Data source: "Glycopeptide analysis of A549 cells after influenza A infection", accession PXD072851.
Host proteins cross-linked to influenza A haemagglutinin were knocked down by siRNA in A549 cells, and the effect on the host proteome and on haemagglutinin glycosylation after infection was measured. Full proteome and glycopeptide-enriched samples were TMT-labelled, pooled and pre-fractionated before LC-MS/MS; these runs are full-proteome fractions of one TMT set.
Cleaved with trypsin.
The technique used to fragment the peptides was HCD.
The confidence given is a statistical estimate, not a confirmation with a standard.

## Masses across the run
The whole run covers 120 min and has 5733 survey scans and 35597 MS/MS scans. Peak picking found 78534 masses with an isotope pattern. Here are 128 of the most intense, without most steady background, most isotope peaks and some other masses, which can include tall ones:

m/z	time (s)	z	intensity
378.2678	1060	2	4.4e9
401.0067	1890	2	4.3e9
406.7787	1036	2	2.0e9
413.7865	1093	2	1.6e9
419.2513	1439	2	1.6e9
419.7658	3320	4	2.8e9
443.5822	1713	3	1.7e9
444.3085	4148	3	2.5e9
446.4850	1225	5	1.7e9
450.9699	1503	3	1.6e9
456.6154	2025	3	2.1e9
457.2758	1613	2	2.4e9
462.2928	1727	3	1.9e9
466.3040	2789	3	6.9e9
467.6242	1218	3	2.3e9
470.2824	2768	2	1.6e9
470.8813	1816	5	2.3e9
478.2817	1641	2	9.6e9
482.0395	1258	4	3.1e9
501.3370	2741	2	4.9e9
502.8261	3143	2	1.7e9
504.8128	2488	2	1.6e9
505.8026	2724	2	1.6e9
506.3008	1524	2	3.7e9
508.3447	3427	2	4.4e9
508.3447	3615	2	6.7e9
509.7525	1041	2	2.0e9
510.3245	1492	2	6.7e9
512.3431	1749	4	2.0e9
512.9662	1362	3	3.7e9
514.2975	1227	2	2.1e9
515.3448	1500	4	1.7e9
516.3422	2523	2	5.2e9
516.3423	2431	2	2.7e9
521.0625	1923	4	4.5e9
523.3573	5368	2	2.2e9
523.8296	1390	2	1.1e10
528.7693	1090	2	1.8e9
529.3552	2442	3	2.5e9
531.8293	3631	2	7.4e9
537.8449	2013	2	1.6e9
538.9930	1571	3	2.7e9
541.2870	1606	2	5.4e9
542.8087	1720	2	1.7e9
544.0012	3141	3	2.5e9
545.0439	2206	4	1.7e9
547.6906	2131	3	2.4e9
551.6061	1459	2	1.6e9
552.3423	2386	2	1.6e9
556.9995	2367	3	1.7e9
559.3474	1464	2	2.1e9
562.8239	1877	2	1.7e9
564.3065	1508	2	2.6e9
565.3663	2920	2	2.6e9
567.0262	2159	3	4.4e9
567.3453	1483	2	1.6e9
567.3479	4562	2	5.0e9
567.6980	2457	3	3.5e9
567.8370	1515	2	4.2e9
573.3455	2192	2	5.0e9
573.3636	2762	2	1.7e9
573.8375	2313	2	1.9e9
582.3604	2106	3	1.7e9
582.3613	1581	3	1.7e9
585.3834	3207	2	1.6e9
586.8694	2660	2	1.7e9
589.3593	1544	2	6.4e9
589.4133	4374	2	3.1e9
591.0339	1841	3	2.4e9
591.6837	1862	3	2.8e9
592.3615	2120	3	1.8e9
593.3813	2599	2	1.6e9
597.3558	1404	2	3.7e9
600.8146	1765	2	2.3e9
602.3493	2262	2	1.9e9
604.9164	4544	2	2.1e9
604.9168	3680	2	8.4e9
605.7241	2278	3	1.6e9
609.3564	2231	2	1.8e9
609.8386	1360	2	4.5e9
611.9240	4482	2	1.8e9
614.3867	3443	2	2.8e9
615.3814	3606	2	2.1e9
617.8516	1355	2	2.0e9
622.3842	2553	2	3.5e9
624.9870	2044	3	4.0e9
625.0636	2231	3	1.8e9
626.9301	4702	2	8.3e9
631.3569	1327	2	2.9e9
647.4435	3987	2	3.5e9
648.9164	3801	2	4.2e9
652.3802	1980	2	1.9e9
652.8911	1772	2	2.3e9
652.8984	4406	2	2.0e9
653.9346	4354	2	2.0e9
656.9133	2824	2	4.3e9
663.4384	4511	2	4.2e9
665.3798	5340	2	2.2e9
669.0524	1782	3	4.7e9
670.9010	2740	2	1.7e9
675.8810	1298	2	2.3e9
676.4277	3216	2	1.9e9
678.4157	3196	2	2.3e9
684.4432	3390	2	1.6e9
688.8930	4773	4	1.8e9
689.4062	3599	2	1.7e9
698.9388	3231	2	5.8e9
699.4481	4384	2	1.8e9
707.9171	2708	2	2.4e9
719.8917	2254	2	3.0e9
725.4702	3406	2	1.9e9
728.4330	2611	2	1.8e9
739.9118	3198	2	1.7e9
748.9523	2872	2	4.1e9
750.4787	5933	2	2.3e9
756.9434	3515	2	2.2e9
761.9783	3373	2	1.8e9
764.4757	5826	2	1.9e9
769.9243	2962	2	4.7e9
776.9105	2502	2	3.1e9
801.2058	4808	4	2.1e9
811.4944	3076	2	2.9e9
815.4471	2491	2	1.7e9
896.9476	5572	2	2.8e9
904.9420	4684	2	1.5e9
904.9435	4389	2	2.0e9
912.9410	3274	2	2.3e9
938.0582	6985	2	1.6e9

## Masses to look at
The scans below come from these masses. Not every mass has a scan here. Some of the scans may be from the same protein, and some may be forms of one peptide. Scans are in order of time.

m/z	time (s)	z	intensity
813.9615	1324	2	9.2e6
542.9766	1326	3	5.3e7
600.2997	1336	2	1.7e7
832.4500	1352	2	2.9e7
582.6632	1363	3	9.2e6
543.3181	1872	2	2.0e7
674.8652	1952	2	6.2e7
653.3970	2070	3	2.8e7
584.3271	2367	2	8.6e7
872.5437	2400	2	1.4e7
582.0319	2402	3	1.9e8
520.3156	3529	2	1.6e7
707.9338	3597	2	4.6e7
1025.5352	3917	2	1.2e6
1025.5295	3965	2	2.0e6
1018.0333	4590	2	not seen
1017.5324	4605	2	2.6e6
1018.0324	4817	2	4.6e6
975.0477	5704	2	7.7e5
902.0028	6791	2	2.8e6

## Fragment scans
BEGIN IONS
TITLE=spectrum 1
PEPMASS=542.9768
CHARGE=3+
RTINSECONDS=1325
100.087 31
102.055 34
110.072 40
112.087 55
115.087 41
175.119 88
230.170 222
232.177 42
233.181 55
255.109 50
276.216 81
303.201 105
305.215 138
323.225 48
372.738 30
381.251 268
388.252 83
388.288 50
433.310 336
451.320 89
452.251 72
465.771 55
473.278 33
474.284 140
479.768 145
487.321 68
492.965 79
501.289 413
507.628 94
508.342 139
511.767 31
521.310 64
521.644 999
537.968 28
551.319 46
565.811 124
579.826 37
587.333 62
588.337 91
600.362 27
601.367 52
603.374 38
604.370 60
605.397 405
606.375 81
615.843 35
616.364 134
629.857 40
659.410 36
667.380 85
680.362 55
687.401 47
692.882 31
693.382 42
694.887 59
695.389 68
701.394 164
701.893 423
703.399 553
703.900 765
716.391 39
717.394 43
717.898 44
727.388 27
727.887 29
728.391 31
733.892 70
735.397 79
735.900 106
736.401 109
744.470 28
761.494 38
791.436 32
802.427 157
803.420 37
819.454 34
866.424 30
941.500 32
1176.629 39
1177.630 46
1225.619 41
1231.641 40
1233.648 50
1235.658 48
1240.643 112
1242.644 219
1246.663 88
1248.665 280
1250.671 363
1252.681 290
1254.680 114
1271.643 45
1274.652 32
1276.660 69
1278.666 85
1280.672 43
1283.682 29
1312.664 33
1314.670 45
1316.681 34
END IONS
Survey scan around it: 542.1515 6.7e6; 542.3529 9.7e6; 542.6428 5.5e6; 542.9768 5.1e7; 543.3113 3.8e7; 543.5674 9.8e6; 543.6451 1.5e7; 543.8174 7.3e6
Peptide: [+304.2071]-M[+15.9949]VEADRPGK[+304.2071]
How sure: almost certain, 99%
Source protein: RNA-binding motif protein, X chromosome (RBMX, P38159) (or a close relative)
Annotated peaks:
102.06 E immonium
112.09 R-NH3 immonium
303.20 y3^2
305.22 intact tag
372.74 y4-NH3^2
381.25 y4^2
433.31 y1-H2O
451.32 y1
452.25 b1
465.77 y6-NH3^2
474.28 y6^2
487.32 b2-CH4SO
508.34 y2
511.77 b6^2
521.64 precursor-CH4SO^3
551.32 b2
579.83 y8-NH3^2
588.34 y8^2
605.40 y3
616.36 b3-CH4SO
680.36 b3
687.40 b4-CH4SO
744.47 y4-NH3
761.49 y4
802.43 b5-CH4SO
866.42 b5

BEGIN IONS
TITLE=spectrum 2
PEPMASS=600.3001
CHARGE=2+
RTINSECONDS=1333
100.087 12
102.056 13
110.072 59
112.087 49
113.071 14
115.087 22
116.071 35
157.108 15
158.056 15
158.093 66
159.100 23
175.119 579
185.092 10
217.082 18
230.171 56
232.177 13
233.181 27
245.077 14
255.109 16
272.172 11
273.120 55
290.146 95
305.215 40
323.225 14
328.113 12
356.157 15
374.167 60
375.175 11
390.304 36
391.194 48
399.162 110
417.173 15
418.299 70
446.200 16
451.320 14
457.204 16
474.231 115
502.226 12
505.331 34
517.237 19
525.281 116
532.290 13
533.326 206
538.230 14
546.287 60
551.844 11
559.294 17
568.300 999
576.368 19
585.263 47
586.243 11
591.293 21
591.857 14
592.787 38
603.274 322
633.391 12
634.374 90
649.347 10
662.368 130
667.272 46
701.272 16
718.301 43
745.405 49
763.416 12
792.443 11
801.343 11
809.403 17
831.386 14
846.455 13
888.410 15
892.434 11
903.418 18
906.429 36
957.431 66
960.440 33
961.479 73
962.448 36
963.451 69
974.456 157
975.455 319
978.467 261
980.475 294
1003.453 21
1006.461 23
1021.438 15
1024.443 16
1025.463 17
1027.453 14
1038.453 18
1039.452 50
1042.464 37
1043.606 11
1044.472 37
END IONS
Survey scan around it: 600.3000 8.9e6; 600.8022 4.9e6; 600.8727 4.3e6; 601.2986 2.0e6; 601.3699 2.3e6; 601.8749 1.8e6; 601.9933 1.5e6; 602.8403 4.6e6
Peptide: [+304.2071]-LDEM[+15.9949]TDR
How sure: almost certain, 99%
Source protein: Probable ATP-dependent RNA helicase DDX23 (DDX23, Q9BUQ8)
Annotated peaks:
102.06 E immonium
112.09 R-NH3 immonium
157.11 y1-H2O
158.09 y1-NH3
175.12 y1
273.12 y2-NH3
290.15 y2
305.22 intact tag
374.17 y3-NH3
390.30 a1
391.19 y3
418.30 b1
474.23 y4-CH4SO
505.33 a2
533.33 b2
538.23 y4
568.30 precursor-CH4SO^2
591.29 precursor-H2O^2
603.27 y5-CH4SO
634.37 a3
662.37 b3
667.27 y5
718.30 y6-CH4SO
745.41 b4-CH4SO
809.40 b4
846.46 b5-CH4SO
892.43 b5-H2O
961.48 b6-CH4SO

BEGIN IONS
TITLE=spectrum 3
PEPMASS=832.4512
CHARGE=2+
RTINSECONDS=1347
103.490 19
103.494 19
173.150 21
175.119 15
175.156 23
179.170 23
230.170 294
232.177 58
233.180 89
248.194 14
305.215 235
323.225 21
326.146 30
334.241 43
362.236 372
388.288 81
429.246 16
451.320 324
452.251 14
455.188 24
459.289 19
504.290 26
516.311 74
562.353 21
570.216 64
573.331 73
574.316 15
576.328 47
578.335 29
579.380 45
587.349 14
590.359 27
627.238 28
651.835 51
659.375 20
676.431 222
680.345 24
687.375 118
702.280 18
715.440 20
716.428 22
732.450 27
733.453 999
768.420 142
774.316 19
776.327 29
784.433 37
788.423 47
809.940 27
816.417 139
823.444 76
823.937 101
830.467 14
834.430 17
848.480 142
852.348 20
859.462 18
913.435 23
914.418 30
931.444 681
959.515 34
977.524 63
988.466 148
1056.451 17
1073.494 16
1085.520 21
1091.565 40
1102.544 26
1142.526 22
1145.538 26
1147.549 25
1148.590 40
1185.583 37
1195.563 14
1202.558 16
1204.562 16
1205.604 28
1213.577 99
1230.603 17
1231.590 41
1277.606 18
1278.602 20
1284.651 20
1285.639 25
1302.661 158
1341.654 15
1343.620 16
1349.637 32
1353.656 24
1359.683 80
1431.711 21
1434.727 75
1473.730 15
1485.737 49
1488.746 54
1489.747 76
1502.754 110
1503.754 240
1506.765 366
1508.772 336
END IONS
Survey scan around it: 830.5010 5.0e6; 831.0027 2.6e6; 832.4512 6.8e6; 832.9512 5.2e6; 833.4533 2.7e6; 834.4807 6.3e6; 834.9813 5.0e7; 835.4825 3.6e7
Peptide: [+304.2071]-GPGGNEDGPQK[+304.2071]
How sure: almost certain, 99%
Source protein: E3 ubiquitin-protein ligase TRIM47 (TRIM47, Q96LD4)
Annotated peaks:
305.22 intact tag
326.15 internal PGGN
334.24 a1
362.24 b1
451.32 y1
455.19 internal PGGNE
459.29 b2
516.31 b3
562.35 y2-NH3
570.22 internal PGGNED
573.33 b4
579.38 y2
651.84 y10^2
676.43 y3
687.38 b5
715.44 y4-H2O
716.43 y4-NH3
733.45 y4
788.42 a6
816.42 b6
823.44 precursor-H2O^2
823.94 precursor-NH3^2
830.47 y5-H2O
848.48 y5
913.44 b7-H2O
914.42 b7-NH3
931.44 b7
959.52 y6-H2O
977.52 y6
988.47 b8
1085.52 b9
1091.57 y7
1148.59 y8
1185.58 a10
1195.56 b10-H2O
1205.60 y9
1213.58 b10
1284.65 y10-H2O
1285.64 y10-NH3
1302.66 y10

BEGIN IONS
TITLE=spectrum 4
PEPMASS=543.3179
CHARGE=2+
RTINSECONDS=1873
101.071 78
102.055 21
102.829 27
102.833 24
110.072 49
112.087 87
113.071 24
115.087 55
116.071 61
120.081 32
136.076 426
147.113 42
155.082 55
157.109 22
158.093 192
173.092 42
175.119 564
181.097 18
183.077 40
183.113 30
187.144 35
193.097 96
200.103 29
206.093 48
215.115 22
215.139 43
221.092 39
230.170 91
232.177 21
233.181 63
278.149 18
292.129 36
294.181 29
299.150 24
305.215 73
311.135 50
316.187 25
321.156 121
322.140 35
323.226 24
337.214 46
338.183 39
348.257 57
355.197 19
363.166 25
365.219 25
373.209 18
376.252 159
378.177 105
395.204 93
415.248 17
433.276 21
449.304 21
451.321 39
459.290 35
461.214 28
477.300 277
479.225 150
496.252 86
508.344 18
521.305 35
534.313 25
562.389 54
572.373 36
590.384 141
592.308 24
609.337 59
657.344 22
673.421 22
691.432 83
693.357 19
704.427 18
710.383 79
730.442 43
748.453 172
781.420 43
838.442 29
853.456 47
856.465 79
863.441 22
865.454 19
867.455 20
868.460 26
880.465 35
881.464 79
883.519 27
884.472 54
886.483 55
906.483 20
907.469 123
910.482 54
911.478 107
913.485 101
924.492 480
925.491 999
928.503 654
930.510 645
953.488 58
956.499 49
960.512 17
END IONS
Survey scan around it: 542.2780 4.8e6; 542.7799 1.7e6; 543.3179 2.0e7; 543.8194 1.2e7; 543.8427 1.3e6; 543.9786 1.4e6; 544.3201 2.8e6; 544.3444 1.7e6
Peptide: [+304.2071]-ATITGYR
How sure: almost certain, 99%
Source protein: Isoform 1 of Fibronectin (FN1, P02751-1) (or a close relative)
Annotated peaks:
112.09 R-NH3 immonium
136.08 Y immonium
157.11 y1-H2O
158.09 y1-NH3
175.12 y1
305.22 intact tag
316.19 internal TIT
321.16 y2-NH3
322.14 internal TGY
338.18 y2
348.26 a1
373.21 internal TITG
376.25 b1
378.18 y3-NH3
395.20 y3
449.30 a2
459.29 b2-H2O
477.30 b2
479.23 y4-NH3
496.25 y4
534.31 precursor-H2O^2
562.39 a3
572.37 b3-H2O
590.38 b3
592.31 y5-NH3
609.34 y5
673.42 b4-H2O
691.43 b4
693.36 y6-NH3
710.38 y6
730.44 b5-H2O
748.45 b5

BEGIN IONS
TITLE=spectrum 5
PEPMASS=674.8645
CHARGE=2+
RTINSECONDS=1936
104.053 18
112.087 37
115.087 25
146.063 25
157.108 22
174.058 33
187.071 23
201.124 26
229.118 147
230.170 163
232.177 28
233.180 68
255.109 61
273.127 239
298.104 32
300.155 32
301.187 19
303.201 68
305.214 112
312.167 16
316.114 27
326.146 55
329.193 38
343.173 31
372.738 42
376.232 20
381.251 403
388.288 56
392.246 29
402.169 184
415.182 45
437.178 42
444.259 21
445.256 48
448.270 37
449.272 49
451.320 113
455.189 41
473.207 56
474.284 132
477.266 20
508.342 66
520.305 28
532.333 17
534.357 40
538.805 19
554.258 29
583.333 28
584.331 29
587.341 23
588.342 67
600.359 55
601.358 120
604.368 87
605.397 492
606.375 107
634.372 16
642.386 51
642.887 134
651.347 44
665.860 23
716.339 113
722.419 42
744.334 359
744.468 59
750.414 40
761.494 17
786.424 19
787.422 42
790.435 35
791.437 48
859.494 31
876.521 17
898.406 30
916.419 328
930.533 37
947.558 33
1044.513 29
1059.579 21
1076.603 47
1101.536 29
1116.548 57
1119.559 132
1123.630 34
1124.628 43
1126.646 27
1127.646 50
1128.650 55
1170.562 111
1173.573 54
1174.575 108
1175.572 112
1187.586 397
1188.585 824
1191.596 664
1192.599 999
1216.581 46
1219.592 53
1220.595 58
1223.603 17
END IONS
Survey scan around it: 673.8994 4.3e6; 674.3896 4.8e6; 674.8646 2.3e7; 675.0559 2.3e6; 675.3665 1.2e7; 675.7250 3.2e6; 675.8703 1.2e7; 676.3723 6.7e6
Relative to scan 1, this peptide measures about 278.19 Da lighter. Shared peaks include that scan's y1, y2, y3, y4, y4^2, y6^2 and y8^2. Shifted by that mass: scan 1's b1 to 174.06, b2 to 273.13, b3 to 402.17.
Peptide: [+42.0106]-MVEADRPGK[+304.2071]
How sure: almost certain, 99%
Source protein: RNA-binding motif protein, X chromosome (RBMX, P38159) (or a close relative)
Annotated peaks:
104.05 M immonium
112.09 R-NH3 immonium
146.06 a1
174.06 b1
273.13 b2
298.10 internal EAD-H2O
300.16 internal VEA
305.21 intact tag
316.11 internal EAD
343.17 internal ADR
372.74 y4-NH3^2
381.25 y4^2
402.17 b3
415.18 internal VEAD
451.32 y1
473.21 b4
474.28 y6^2
508.34 y2
538.81 y7^2
588.34 y8^2
605.40 y3
665.86 precursor-H2O^2
716.34 a6
744.33 b6
744.47 y4-NH3
761.49 y4
859.49 y5-NH3
876.52 y5
898.41 b8
930.53 y6-NH3
947.56 y6
1059.58 y7-NH3
1076.60 y7

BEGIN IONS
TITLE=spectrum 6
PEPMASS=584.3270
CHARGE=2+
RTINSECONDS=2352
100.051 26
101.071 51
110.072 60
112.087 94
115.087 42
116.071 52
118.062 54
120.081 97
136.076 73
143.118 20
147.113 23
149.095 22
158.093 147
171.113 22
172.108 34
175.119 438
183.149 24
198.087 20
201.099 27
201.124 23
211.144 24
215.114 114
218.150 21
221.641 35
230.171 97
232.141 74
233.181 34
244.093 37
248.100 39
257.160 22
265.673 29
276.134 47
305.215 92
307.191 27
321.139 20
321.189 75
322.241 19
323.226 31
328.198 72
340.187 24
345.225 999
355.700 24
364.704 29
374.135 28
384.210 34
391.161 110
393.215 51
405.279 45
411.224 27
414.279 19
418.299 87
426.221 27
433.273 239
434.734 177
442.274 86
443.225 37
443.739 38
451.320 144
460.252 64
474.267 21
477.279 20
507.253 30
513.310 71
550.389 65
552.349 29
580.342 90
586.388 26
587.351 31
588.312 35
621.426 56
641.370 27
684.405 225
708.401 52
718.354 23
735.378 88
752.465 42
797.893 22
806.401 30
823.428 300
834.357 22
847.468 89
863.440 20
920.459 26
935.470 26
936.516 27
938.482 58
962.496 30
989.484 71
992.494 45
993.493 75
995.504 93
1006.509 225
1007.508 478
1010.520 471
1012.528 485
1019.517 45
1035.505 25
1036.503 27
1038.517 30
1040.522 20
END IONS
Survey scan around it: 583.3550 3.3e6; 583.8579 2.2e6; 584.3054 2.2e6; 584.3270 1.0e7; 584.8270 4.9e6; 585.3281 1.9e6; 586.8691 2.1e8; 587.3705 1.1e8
Peptide: [+304.2071]-QFQDLGR
How sure: almost certain, 99%
Source protein: Probable ATP-dependent RNA helicase DDX23 (DDX23, Q9BUQ8)
Annotated peaks:
101.07 Q immonium
112.09 R-NH3 immonium
120.08 F immonium
158.09 y1-NH3
175.12 y1
215.11 y2-NH3
232.14 y2
305.22 intact tag
328.20 y3-NH3
345.23 y3
391.16 internal FQD
405.28 a1
433.27 b1
443.23 y4-NH3
460.25 y4
552.35 a2
580.34 b2
588.31 y5
708.40 b3
718.35 y6-NH3
735.38 y6
806.40 b4-NH3
823.43 b4
936.52 b5

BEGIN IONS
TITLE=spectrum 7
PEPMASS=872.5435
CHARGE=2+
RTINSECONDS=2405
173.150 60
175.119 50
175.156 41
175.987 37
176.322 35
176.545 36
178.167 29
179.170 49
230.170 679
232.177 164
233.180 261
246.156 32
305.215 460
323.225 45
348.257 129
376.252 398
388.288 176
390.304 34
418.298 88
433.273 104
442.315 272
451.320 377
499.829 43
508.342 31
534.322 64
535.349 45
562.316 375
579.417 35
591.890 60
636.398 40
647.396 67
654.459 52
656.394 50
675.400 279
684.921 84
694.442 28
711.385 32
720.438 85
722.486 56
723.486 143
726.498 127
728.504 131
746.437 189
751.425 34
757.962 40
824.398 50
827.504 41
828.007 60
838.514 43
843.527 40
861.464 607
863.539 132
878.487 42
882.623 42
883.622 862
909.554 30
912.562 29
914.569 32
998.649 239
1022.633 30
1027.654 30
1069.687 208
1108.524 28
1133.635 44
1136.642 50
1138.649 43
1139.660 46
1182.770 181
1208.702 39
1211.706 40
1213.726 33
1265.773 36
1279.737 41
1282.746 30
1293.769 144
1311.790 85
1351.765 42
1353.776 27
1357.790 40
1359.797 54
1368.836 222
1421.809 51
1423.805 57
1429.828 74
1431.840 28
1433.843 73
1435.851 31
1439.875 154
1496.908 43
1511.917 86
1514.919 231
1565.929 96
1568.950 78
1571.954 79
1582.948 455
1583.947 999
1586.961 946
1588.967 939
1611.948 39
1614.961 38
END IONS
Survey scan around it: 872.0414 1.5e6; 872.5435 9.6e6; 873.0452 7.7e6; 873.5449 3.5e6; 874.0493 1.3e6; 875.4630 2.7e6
Peptide: [+304.2071]-AGELADK[+304.2071]K[+304.2071]
How sure: almost certain, 99%
Source protein: Probable ATP-dependent RNA helicase DDX23 (DDX23, Q9BUQ8)
Annotated peaks:
305.22 intact tag
348.26 a1
376.25 b1
433.27 b2
451.32 y1
534.32 a3
535.35 y4^2
562.32 b3
591.89 y5^2
675.40 b4
684.92 y7^2
746.44 b5
861.46 b6
863.54 precursor-H2O^2
883.62 y2
998.65 y3
1069.69 y4
1182.77 y5
1265.77 a7
1293.77 b7
1368.84 y7

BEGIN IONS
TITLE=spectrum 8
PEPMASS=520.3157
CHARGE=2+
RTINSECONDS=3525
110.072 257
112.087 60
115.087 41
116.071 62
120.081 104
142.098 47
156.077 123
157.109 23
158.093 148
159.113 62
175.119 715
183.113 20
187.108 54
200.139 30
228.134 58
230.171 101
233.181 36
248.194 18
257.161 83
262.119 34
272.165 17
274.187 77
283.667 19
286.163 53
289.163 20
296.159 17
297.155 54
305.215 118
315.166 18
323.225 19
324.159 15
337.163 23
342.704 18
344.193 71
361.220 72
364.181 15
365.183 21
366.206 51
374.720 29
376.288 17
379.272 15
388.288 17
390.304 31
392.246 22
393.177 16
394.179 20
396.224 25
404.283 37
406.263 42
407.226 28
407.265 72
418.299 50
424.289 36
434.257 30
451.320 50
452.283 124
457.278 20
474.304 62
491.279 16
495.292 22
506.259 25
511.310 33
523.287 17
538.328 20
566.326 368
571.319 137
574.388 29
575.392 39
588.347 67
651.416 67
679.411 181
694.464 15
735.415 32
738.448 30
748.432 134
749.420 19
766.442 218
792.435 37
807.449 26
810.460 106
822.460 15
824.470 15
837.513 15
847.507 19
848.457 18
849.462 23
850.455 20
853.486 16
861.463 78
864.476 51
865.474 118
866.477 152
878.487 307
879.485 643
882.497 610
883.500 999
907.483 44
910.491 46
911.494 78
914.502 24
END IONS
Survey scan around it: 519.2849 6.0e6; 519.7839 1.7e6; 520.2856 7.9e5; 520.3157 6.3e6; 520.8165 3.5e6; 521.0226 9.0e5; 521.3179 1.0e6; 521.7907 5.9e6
Peptide: [+304.2071]-FGGISVR
How sure: highly likely, 95%
Source protein: Nucleoside diphosphate-linked moiety X motif 6 (NUDT6, P53370)
Annotated peaks:
112.09 R-NH3 immonium
120.08 F immonium
157.11 y1-H2O
158.09 y1-NH3
175.12 y1
228.13 internal GGI
257.16 y2-NH3
274.19 y2
286.16 y6-NH3^2
305.22 intact tag
315.17 internal GGIS
344.19 y3-NH3
361.22 y3
424.29 a1
452.28 b1
457.28 y4-NH3
474.30 y4
511.31 precursor-H2O^2
538.33 a3
566.33 b3
571.32 y6-NH3
588.35 y6
651.42 a4
679.41 b4
738.45 a5
748.43 b5-H2O
766.44 b5
847.51 b6-H2O

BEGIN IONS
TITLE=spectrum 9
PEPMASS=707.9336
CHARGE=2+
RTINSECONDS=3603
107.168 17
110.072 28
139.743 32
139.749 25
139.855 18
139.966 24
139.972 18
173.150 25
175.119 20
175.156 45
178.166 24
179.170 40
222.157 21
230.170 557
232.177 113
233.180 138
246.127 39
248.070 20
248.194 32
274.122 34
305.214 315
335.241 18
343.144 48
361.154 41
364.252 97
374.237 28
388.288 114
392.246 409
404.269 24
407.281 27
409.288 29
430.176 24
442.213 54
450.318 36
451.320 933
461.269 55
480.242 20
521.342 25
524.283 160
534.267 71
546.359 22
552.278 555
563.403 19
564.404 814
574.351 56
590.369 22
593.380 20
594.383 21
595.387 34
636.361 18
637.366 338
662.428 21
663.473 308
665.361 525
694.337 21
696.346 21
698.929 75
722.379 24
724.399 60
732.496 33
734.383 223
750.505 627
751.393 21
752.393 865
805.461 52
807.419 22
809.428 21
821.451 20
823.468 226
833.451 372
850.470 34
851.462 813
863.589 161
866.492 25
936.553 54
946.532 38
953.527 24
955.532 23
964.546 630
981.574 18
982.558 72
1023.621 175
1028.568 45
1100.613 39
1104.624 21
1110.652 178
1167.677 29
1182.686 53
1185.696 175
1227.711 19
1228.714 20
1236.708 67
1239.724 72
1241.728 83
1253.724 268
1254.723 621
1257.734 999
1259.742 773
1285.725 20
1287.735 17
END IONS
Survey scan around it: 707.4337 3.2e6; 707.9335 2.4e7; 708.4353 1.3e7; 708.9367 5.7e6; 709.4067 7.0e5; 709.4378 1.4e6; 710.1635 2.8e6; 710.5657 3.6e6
Peptide: [+304.2071]-SC[+57.0215]ISVLK[+304.2071]
How sure: more likely than not, 75%
Alternative assignments: [+304.2071]-SC[+57.0215]ISVIK[+304.2071], less likely, 20%
I/L variants: identical fragment masses.
Source protein: E3 ubiquitin-protein ligase TRIM47 (TRIM47, Q96LD4) (or a close relative)
Annotated peaks (top candidate):
246.13 internal C[+57.0215]I-CO
274.12 internal C[+57.0215]I
305.21 intact tag
343.14 internal C[+57.0215]IS-H2O
361.15 internal C[+57.0215]IS
364.25 a1
392.25 b1
451.32 y1
524.28 a2
534.27 b2-H2O
552.28 b2
564.40 y2
637.37 a3
663.47 y3
665.36 b3
698.93 precursor-H2O^2
724.40 a4
732.50 y4-H2O
734.38 b4-H2O
750.51 y4
752.39 b4
823.47 a5
833.45 b5-H2O
851.46 b5
863.59 y5
936.55 a6
946.53 b6-H2O
964.55 b6
1023.62 y6

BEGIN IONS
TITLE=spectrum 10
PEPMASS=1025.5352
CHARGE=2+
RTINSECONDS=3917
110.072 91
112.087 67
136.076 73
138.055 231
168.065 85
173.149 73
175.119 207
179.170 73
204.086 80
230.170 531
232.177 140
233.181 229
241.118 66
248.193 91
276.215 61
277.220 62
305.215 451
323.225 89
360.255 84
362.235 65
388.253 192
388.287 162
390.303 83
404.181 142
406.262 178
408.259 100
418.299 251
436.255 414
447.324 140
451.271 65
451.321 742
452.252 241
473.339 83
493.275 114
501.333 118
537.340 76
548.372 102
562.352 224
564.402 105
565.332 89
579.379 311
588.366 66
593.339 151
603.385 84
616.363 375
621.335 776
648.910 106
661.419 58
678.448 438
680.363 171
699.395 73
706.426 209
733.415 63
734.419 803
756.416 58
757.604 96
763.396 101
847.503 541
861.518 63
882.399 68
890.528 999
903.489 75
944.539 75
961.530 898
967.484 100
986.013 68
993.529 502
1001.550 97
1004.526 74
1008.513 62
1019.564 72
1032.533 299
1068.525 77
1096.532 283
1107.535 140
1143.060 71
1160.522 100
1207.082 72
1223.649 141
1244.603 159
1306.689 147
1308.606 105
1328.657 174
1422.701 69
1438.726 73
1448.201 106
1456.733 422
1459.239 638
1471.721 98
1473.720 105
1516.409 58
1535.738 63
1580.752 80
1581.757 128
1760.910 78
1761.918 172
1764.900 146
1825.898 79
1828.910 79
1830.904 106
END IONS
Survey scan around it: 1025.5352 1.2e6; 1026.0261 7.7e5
Peptide: [+304.2071]-M[+15.9949]IDM[+15.9949]GFEPDVQK[+304.2071]
How sure: highly likely, 90%
Source protein: Probable ATP-dependent RNA helicase DDX23 (DDX23, Q9BUQ8)
Annotated peaks:
305.22 intact tag
451.32 y1
452.25 b1
501.33 b2-CH4SO
537.34 a2
562.35 y2-NH3
565.33 b2
579.38 y2
616.36 b3-CH4SO
661.42 y3-NH3
678.45 y3
680.36 b3
763.40 b4-CH4SO
890.53 y5
967.48 b6-CH4SO
993.53 precursor-CH4SO^2
1001.55 y6-H2O
1019.56 y6
1096.53 b7-CH4SO
1160.52 b7
1223.65 y8
1308.61 b9-CH4SO
1535.74 b11-CH4SO
1581.76 y11-NH3

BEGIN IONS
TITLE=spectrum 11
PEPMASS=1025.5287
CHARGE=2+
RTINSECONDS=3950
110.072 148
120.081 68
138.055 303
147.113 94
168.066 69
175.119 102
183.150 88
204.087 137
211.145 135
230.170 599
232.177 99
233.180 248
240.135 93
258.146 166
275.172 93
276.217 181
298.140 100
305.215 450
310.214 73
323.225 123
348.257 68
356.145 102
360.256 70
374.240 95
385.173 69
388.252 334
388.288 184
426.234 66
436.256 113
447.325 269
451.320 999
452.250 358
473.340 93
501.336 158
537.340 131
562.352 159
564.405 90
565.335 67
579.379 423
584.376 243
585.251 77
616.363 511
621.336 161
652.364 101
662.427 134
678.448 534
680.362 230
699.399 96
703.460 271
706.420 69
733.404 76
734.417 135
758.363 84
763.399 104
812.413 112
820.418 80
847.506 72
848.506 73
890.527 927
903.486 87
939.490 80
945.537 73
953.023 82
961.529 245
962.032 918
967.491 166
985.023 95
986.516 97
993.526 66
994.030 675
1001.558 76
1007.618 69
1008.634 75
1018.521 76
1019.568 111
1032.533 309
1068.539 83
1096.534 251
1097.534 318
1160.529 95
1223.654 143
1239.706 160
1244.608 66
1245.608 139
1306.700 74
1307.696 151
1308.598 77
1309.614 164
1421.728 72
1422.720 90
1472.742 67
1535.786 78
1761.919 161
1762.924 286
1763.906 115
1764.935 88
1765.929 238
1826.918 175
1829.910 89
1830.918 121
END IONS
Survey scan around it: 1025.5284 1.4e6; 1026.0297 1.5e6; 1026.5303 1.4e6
Same precursor as scan 10. Recurring here: that scan's b3, b7, y1, y2, y3, y5, y6 and y8.
Peptide: [+304.2071]-M[+15.9949]IDM[+15.9949]GFEPDVQK[+304.2071]
How sure: almost certain, 99%
Source protein: Probable ATP-dependent RNA helicase DDX23 (DDX23, Q9BUQ8)
Annotated peaks:
120.08 F immonium
305.22 intact tag
451.32 y1
452.25 b1
501.34 b2-CH4SO
537.34 a2
562.35 y2-NH3
565.34 b2
579.38 y2
616.36 b3-CH4SO
652.36 a3
678.45 y3
680.36 b3
763.40 b4-CH4SO
820.42 b5-CH4SO
890.53 y5
967.49 b6-CH4SO
993.53 precursor-CH4SO^2
1001.56 y6-H2O
1019.57 y6
1096.53 b7-CH4SO
1097.53 b7-CH4SO isotope
1160.53 b7
1223.65 y8
1306.70 y9-CH4SO
1421.73 y10-CH4SO
1422.72 y10-CH4SO isotope

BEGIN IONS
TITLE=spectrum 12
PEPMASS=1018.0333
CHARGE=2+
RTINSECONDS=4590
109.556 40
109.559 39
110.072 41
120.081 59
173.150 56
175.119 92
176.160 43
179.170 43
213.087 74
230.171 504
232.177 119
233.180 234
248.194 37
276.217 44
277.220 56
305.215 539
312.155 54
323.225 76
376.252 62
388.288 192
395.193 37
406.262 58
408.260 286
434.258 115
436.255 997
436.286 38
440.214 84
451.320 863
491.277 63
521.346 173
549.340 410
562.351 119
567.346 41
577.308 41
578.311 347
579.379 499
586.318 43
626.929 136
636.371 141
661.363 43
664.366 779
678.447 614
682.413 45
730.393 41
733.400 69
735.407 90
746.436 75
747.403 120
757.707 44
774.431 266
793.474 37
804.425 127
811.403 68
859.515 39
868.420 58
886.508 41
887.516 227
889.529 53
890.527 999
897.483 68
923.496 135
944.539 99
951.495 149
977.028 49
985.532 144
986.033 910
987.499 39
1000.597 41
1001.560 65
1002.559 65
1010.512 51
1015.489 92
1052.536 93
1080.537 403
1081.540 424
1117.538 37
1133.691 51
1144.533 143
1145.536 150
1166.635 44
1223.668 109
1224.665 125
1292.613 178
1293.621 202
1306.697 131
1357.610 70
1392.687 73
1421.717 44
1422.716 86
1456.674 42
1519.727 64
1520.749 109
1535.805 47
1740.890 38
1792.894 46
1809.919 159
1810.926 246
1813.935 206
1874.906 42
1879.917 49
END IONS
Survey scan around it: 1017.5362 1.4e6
Peptide: [+304.2071]-MIDM[+15.9949]GFEPDVQK[+304.2071] as its M+1 isotope
How sure: almost certain, 99%
Source protein: Probable ATP-dependent RNA helicase DDX23 (DDX23, Q9BUQ8)
Annotated peaks:
120.08 F immonium
213.09 internal PD
305.22 intact tag
312.16 internal PDV
408.26 a1
436.26 b1
440.21 internal PDVQ
451.32 y1
521.35 a2
549.34 b2
562.35 y2-NH3
579.38 y2
636.37 a3
664.37 b3
678.45 y3
747.40 b4-CH4SO
793.47 y4
804.43 b5-CH4SO
811.40 b4
868.42 b5
890.53 y5
951.50 b6-CH4SO
985.53 precursor-CH4SO^2
986.03 precursor-CH4SO^2 isotope
987.50 a6
1001.56 y6-H2O
1002.56 y6-H2O isotope
1015.49 b6
1080.54 b7-CH4SO
1081.54 b7-CH4SO isotope
1144.53 b7
1145.54 b7 isotope
1166.64 y7
1223.67 y8
1224.67 y8 isotope
1292.61 b9-CH4SO
1293.62 b9-CH4SO isotope
1306.70 y9-CH4SO
1421.72 y10-CH4SO
1422.72 y10-CH4SO isotope

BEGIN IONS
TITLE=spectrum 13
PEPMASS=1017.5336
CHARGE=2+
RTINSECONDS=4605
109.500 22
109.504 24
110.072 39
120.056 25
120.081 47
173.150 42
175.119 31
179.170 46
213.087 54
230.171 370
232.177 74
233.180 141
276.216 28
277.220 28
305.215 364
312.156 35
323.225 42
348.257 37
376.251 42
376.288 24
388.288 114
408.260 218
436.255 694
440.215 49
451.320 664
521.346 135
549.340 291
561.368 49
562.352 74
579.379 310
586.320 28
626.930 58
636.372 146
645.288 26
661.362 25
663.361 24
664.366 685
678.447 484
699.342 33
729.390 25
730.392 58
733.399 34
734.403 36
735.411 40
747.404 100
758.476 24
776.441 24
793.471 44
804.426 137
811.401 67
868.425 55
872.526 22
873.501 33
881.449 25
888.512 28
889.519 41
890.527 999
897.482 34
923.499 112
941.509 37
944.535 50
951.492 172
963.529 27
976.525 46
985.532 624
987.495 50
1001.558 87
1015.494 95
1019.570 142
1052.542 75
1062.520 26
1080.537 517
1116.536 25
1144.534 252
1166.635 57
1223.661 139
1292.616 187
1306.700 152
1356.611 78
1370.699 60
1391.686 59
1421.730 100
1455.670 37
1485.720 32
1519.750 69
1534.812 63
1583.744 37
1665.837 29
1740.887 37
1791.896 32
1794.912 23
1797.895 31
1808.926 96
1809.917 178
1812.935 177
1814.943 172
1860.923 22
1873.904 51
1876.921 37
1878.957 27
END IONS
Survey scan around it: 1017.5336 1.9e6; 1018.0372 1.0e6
Relative to scan 11, the neutral mass is about 15.99 Da lighter. Shared peaks include that scan's y1, y2, y3, y5, y6 and y8. Moved by the same mass: scan 11's b1 to 436.26, b2 to 549.34, b3 to 664.37, b7 to 1144.53.
Peptide: [+304.2071]-MIDM[+15.9949]GFEPDVQK[+304.2071]
How sure: almost certain, 99%
Source protein: Probable ATP-dependent RNA helicase DDX23 (DDX23, Q9BUQ8)
Annotated peaks:
120.08 F immonium
213.09 internal PD
305.22 intact tag
312.16 internal PDV
408.26 a1
436.26 b1
440.22 internal PDVQ
451.32 y1
521.35 a2
549.34 b2
561.37 y2-H2O
562.35 y2-NH3
579.38 y2
636.37 a3
664.37 b3
678.45 y3
747.40 b4-CH4SO
776.44 y4-NH3
793.47 y4
804.43 b5-CH4SO
811.40 b4
868.43 b5
873.50 y5-NH3
890.53 y5
951.49 b6-CH4SO
985.53 precursor-CH4SO^2
987.50 a6
1001.56 y6-H2O
1015.49 b6
1019.57 y6
1080.54 b7-CH4SO
1116.54 a7
1144.53 b7
1166.64 y7
1223.66 y8
1292.62 b9-CH4SO
1306.70 y9-CH4SO
1356.61 b9
1370.70 y9
1391.69 b10-CH4SO
1421.73 y10-CH4SO
1455.67 b10
1485.72 y10
1519.75 b11-CH4SO
1534.81 y11-CH4SO
1583.74 b11

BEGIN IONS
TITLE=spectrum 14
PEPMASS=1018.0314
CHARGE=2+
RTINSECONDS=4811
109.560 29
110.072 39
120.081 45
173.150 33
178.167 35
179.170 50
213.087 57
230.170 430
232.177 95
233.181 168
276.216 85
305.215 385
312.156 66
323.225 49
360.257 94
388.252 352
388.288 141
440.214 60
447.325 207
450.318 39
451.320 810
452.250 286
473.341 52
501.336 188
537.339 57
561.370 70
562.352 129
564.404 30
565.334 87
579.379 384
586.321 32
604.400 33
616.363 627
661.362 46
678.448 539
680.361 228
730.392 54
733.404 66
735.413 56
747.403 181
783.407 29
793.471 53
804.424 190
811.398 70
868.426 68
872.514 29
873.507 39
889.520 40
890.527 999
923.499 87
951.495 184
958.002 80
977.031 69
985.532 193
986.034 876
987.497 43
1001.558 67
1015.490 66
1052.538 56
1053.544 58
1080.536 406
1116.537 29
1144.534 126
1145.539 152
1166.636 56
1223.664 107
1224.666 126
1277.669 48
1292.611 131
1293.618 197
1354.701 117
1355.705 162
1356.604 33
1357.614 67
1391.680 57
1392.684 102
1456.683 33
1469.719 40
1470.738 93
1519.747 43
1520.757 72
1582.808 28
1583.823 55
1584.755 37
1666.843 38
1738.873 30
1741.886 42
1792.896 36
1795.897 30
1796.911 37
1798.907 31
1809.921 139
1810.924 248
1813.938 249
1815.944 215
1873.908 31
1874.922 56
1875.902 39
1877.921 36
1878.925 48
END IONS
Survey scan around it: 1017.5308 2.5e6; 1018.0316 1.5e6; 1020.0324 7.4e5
Peptide: [+304.2071]-M[+15.9949]IDMGFEPDVQK[+304.2071] as its M+1 isotope
How sure: almost certain, 99%
Source protein: Probable ATP-dependent RNA helicase DDX23 (DDX23, Q9BUQ8)
Annotated peaks:
120.08 F immonium
305.22 intact tag
312.16 internal PDV
440.21 internal PDVQ
451.32 y1
452.25 b1
501.34 b2-CH4SO
537.34 a2
561.37 y2-H2O
562.35 y2-NH3
565.33 b2
579.38 y2
616.36 b3-CH4SO
678.45 y3
680.36 b3
747.40 b4-CH4SO
783.41 a4
793.47 y4
804.42 b5-CH4SO
811.40 b4
868.43 b5
872.51 y5-H2O
873.51 y5-NH3
890.53 y5
951.50 b6-CH4SO
985.53 precursor-CH4SO^2
986.03 precursor-CH4SO^2 isotope
987.50 a6
1001.56 y6-H2O
1015.49 b6
1080.54 b7-CH4SO
1116.54 a7
1144.53 b7
1145.54 b7 isotope
1166.64 y7
1223.66 y8
1224.67 y8 isotope
1292.61 b9-CH4SO
1293.62 b9-CH4SO isotope
1354.70 y9
1355.71 y9 isotope
1356.60 b9
1357.61 b9 isotope
1391.68 b10-CH4SO
1392.68 b10-CH4SO isotope
1469.72 y10
1519.75 b11-CH4SO
1520.76 b11-CH4SO isotope
1582.81 y11
1583.82 y11 isotope

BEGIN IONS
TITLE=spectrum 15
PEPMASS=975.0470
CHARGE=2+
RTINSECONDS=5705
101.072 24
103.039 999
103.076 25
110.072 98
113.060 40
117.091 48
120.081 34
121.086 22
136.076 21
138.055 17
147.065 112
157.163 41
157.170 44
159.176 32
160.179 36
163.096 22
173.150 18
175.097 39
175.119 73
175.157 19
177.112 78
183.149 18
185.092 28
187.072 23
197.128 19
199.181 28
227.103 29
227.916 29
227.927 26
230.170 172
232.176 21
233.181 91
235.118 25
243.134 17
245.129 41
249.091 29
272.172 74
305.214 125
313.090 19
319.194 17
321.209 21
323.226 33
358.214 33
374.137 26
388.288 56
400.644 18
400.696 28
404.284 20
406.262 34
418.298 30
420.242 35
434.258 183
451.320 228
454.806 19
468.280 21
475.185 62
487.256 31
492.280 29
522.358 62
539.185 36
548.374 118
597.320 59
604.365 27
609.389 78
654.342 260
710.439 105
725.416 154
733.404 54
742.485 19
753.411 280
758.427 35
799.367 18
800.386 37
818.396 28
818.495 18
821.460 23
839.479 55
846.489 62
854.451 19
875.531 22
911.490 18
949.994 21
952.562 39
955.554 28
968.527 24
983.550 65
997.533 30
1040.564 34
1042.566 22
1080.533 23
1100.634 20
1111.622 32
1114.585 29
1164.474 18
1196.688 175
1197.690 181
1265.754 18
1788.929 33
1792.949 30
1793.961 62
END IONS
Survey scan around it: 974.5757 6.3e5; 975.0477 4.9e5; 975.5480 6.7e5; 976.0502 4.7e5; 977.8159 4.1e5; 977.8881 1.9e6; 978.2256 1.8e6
Peptide: [+304.2071]-EYGVPFLETSAK[+304.2071]
How sure: almost certain, 99%
Source protein: Ras-related protein Rab-37 (RAB37, Q96AX2)
Annotated peaks:
120.08 F immonium
136.08 Y immonium
305.21 intact tag
358.21 internal PFL
406.26 a1
434.26 b1
451.32 y1
487.26 internal PFLE
522.36 y2
597.32 b2
609.39 y3
654.34 b3
710.44 y4
725.42 a4
753.41 b4
758.43 y11^2
839.48 y5
952.56 y6
997.53 b6
1196.69 y8
1197.69 y8 isotope

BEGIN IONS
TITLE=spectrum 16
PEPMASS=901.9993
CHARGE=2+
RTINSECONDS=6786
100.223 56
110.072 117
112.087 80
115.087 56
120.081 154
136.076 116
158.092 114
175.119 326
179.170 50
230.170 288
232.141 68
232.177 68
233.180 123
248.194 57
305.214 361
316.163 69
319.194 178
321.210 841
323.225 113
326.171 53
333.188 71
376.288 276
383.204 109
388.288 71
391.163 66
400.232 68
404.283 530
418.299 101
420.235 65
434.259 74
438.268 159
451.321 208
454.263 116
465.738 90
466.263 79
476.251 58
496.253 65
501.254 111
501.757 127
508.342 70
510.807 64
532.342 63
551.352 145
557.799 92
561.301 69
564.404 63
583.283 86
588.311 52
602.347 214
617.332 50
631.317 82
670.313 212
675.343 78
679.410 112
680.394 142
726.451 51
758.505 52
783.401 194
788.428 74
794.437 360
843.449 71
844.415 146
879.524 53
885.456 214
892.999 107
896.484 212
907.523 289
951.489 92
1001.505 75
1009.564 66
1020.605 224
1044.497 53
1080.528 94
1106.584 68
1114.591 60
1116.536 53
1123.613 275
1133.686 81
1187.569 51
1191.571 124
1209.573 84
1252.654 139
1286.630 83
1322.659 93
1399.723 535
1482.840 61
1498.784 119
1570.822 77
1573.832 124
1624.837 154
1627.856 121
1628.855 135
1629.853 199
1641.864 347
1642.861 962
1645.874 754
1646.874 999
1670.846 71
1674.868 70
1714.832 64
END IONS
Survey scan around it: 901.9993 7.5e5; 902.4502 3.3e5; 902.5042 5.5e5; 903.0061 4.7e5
Peptide: [+304.2071]-VFENILLSSYTGR
How sure: almost certain, 99%
Source protein: Zinc finger and BTB domain-containing protein 43 (ZBTB43, O43298)
Annotated peaks:
112.09 R-NH3 immonium
120.08 F immonium
136.08 Y immonium
158.09 y1-NH3
175.12 y1
232.14 y2
305.21 intact tag
316.16 y3-NH3
333.19 y3
376.29 a1
391.16 internal FEN
404.28 b1
496.25 y4
551.35 b2
583.28 y5
670.31 y6
680.39 b3
783.40 y7
794.44 b4
879.52 a5
893.00 precursor-H2O^2
896.48 y8
907.52 b5
1009.56 y9
1020.61 b6
1106.58 y10-NH3
1123.61 y10
1133.69 b7
1252.65 y11
1399.72 y12

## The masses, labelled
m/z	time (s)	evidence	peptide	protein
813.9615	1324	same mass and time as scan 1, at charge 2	[+304.2071]-M[+15.9949]VEADRPGK[+304.2071]	RBMX (or a close relative)
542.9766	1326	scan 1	[+304.2071]-M[+15.9949]VEADRPGK[+304.2071]	RBMX (or a close relative)
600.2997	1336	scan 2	[+304.2071]-LDEM[+15.9949]TDR	DDX23
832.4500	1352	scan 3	[+304.2071]-GPGGNEDGPQK[+304.2071]	TRIM47
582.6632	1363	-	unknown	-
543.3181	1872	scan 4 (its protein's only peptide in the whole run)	[+304.2071]-ATITGYR	FN1 (or a close relative) (rests on one peptide)
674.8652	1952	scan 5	[+42.0106]-MVEADRPGK[+304.2071]	RBMX (or a close relative)
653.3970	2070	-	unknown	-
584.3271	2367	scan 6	[+304.2071]-QFQDLGR	DDX23
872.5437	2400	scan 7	[+304.2071]-AGELADK[+304.2071]K[+304.2071]	DDX23
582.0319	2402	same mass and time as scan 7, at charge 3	[+304.2071]-AGELADK[+304.2071]K[+304.2071]	DDX23
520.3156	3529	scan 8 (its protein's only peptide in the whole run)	[+304.2071]-FGGISVR	NUDT6 (rests on one peptide)
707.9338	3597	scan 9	[+304.2071]-SC[+57.0215]ISVLK[+304.2071] (I or L uncertain)	TRIM47 (or a close relative)
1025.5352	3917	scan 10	[+304.2071]-M[+15.9949]IDM[+15.9949]GFEPDVQK[+304.2071]	DDX23
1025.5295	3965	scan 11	[+304.2071]-M[+15.9949]IDM[+15.9949]GFEPDVQK[+304.2071]	DDX23
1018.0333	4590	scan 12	[+304.2071]-MIDM[+15.9949]GFEPDVQK[+304.2071] as its M+1 isotope	DDX23
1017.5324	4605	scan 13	[+304.2071]-MIDM[+15.9949]GFEPDVQK[+304.2071]	DDX23
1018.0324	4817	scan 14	[+304.2071]-M[+15.9949]IDMGFEPDVQK[+304.2071] as its M+1 isotope	DDX23
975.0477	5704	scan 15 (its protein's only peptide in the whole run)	[+304.2071]-EYGVPFLETSAK[+304.2071]	RAB37 (rests on one peptide)
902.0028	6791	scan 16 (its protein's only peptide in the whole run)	[+304.2071]-VFENILLSSYTGR	ZBTB43 (rests on one peptide)

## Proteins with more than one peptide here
- Scans 2, 6, 7, 10, 11, 12, 13 and 14: 4 peptides of Probable ATP-dependent RNA helicase DDX23 (DDX23, Q9BUQ8). These scans cover residues 2-9, 197-203, 362-368 and 554-565 of its 820 residues.
- Scans 3 and 9: 2 peptides of E3 ubiquitin-protein ligase TRIM47 (TRIM47, Q96LD4). These scans cover residues 386-396 and 630-636 of its 638 residues. 1 of the peptides could also come from a close relative.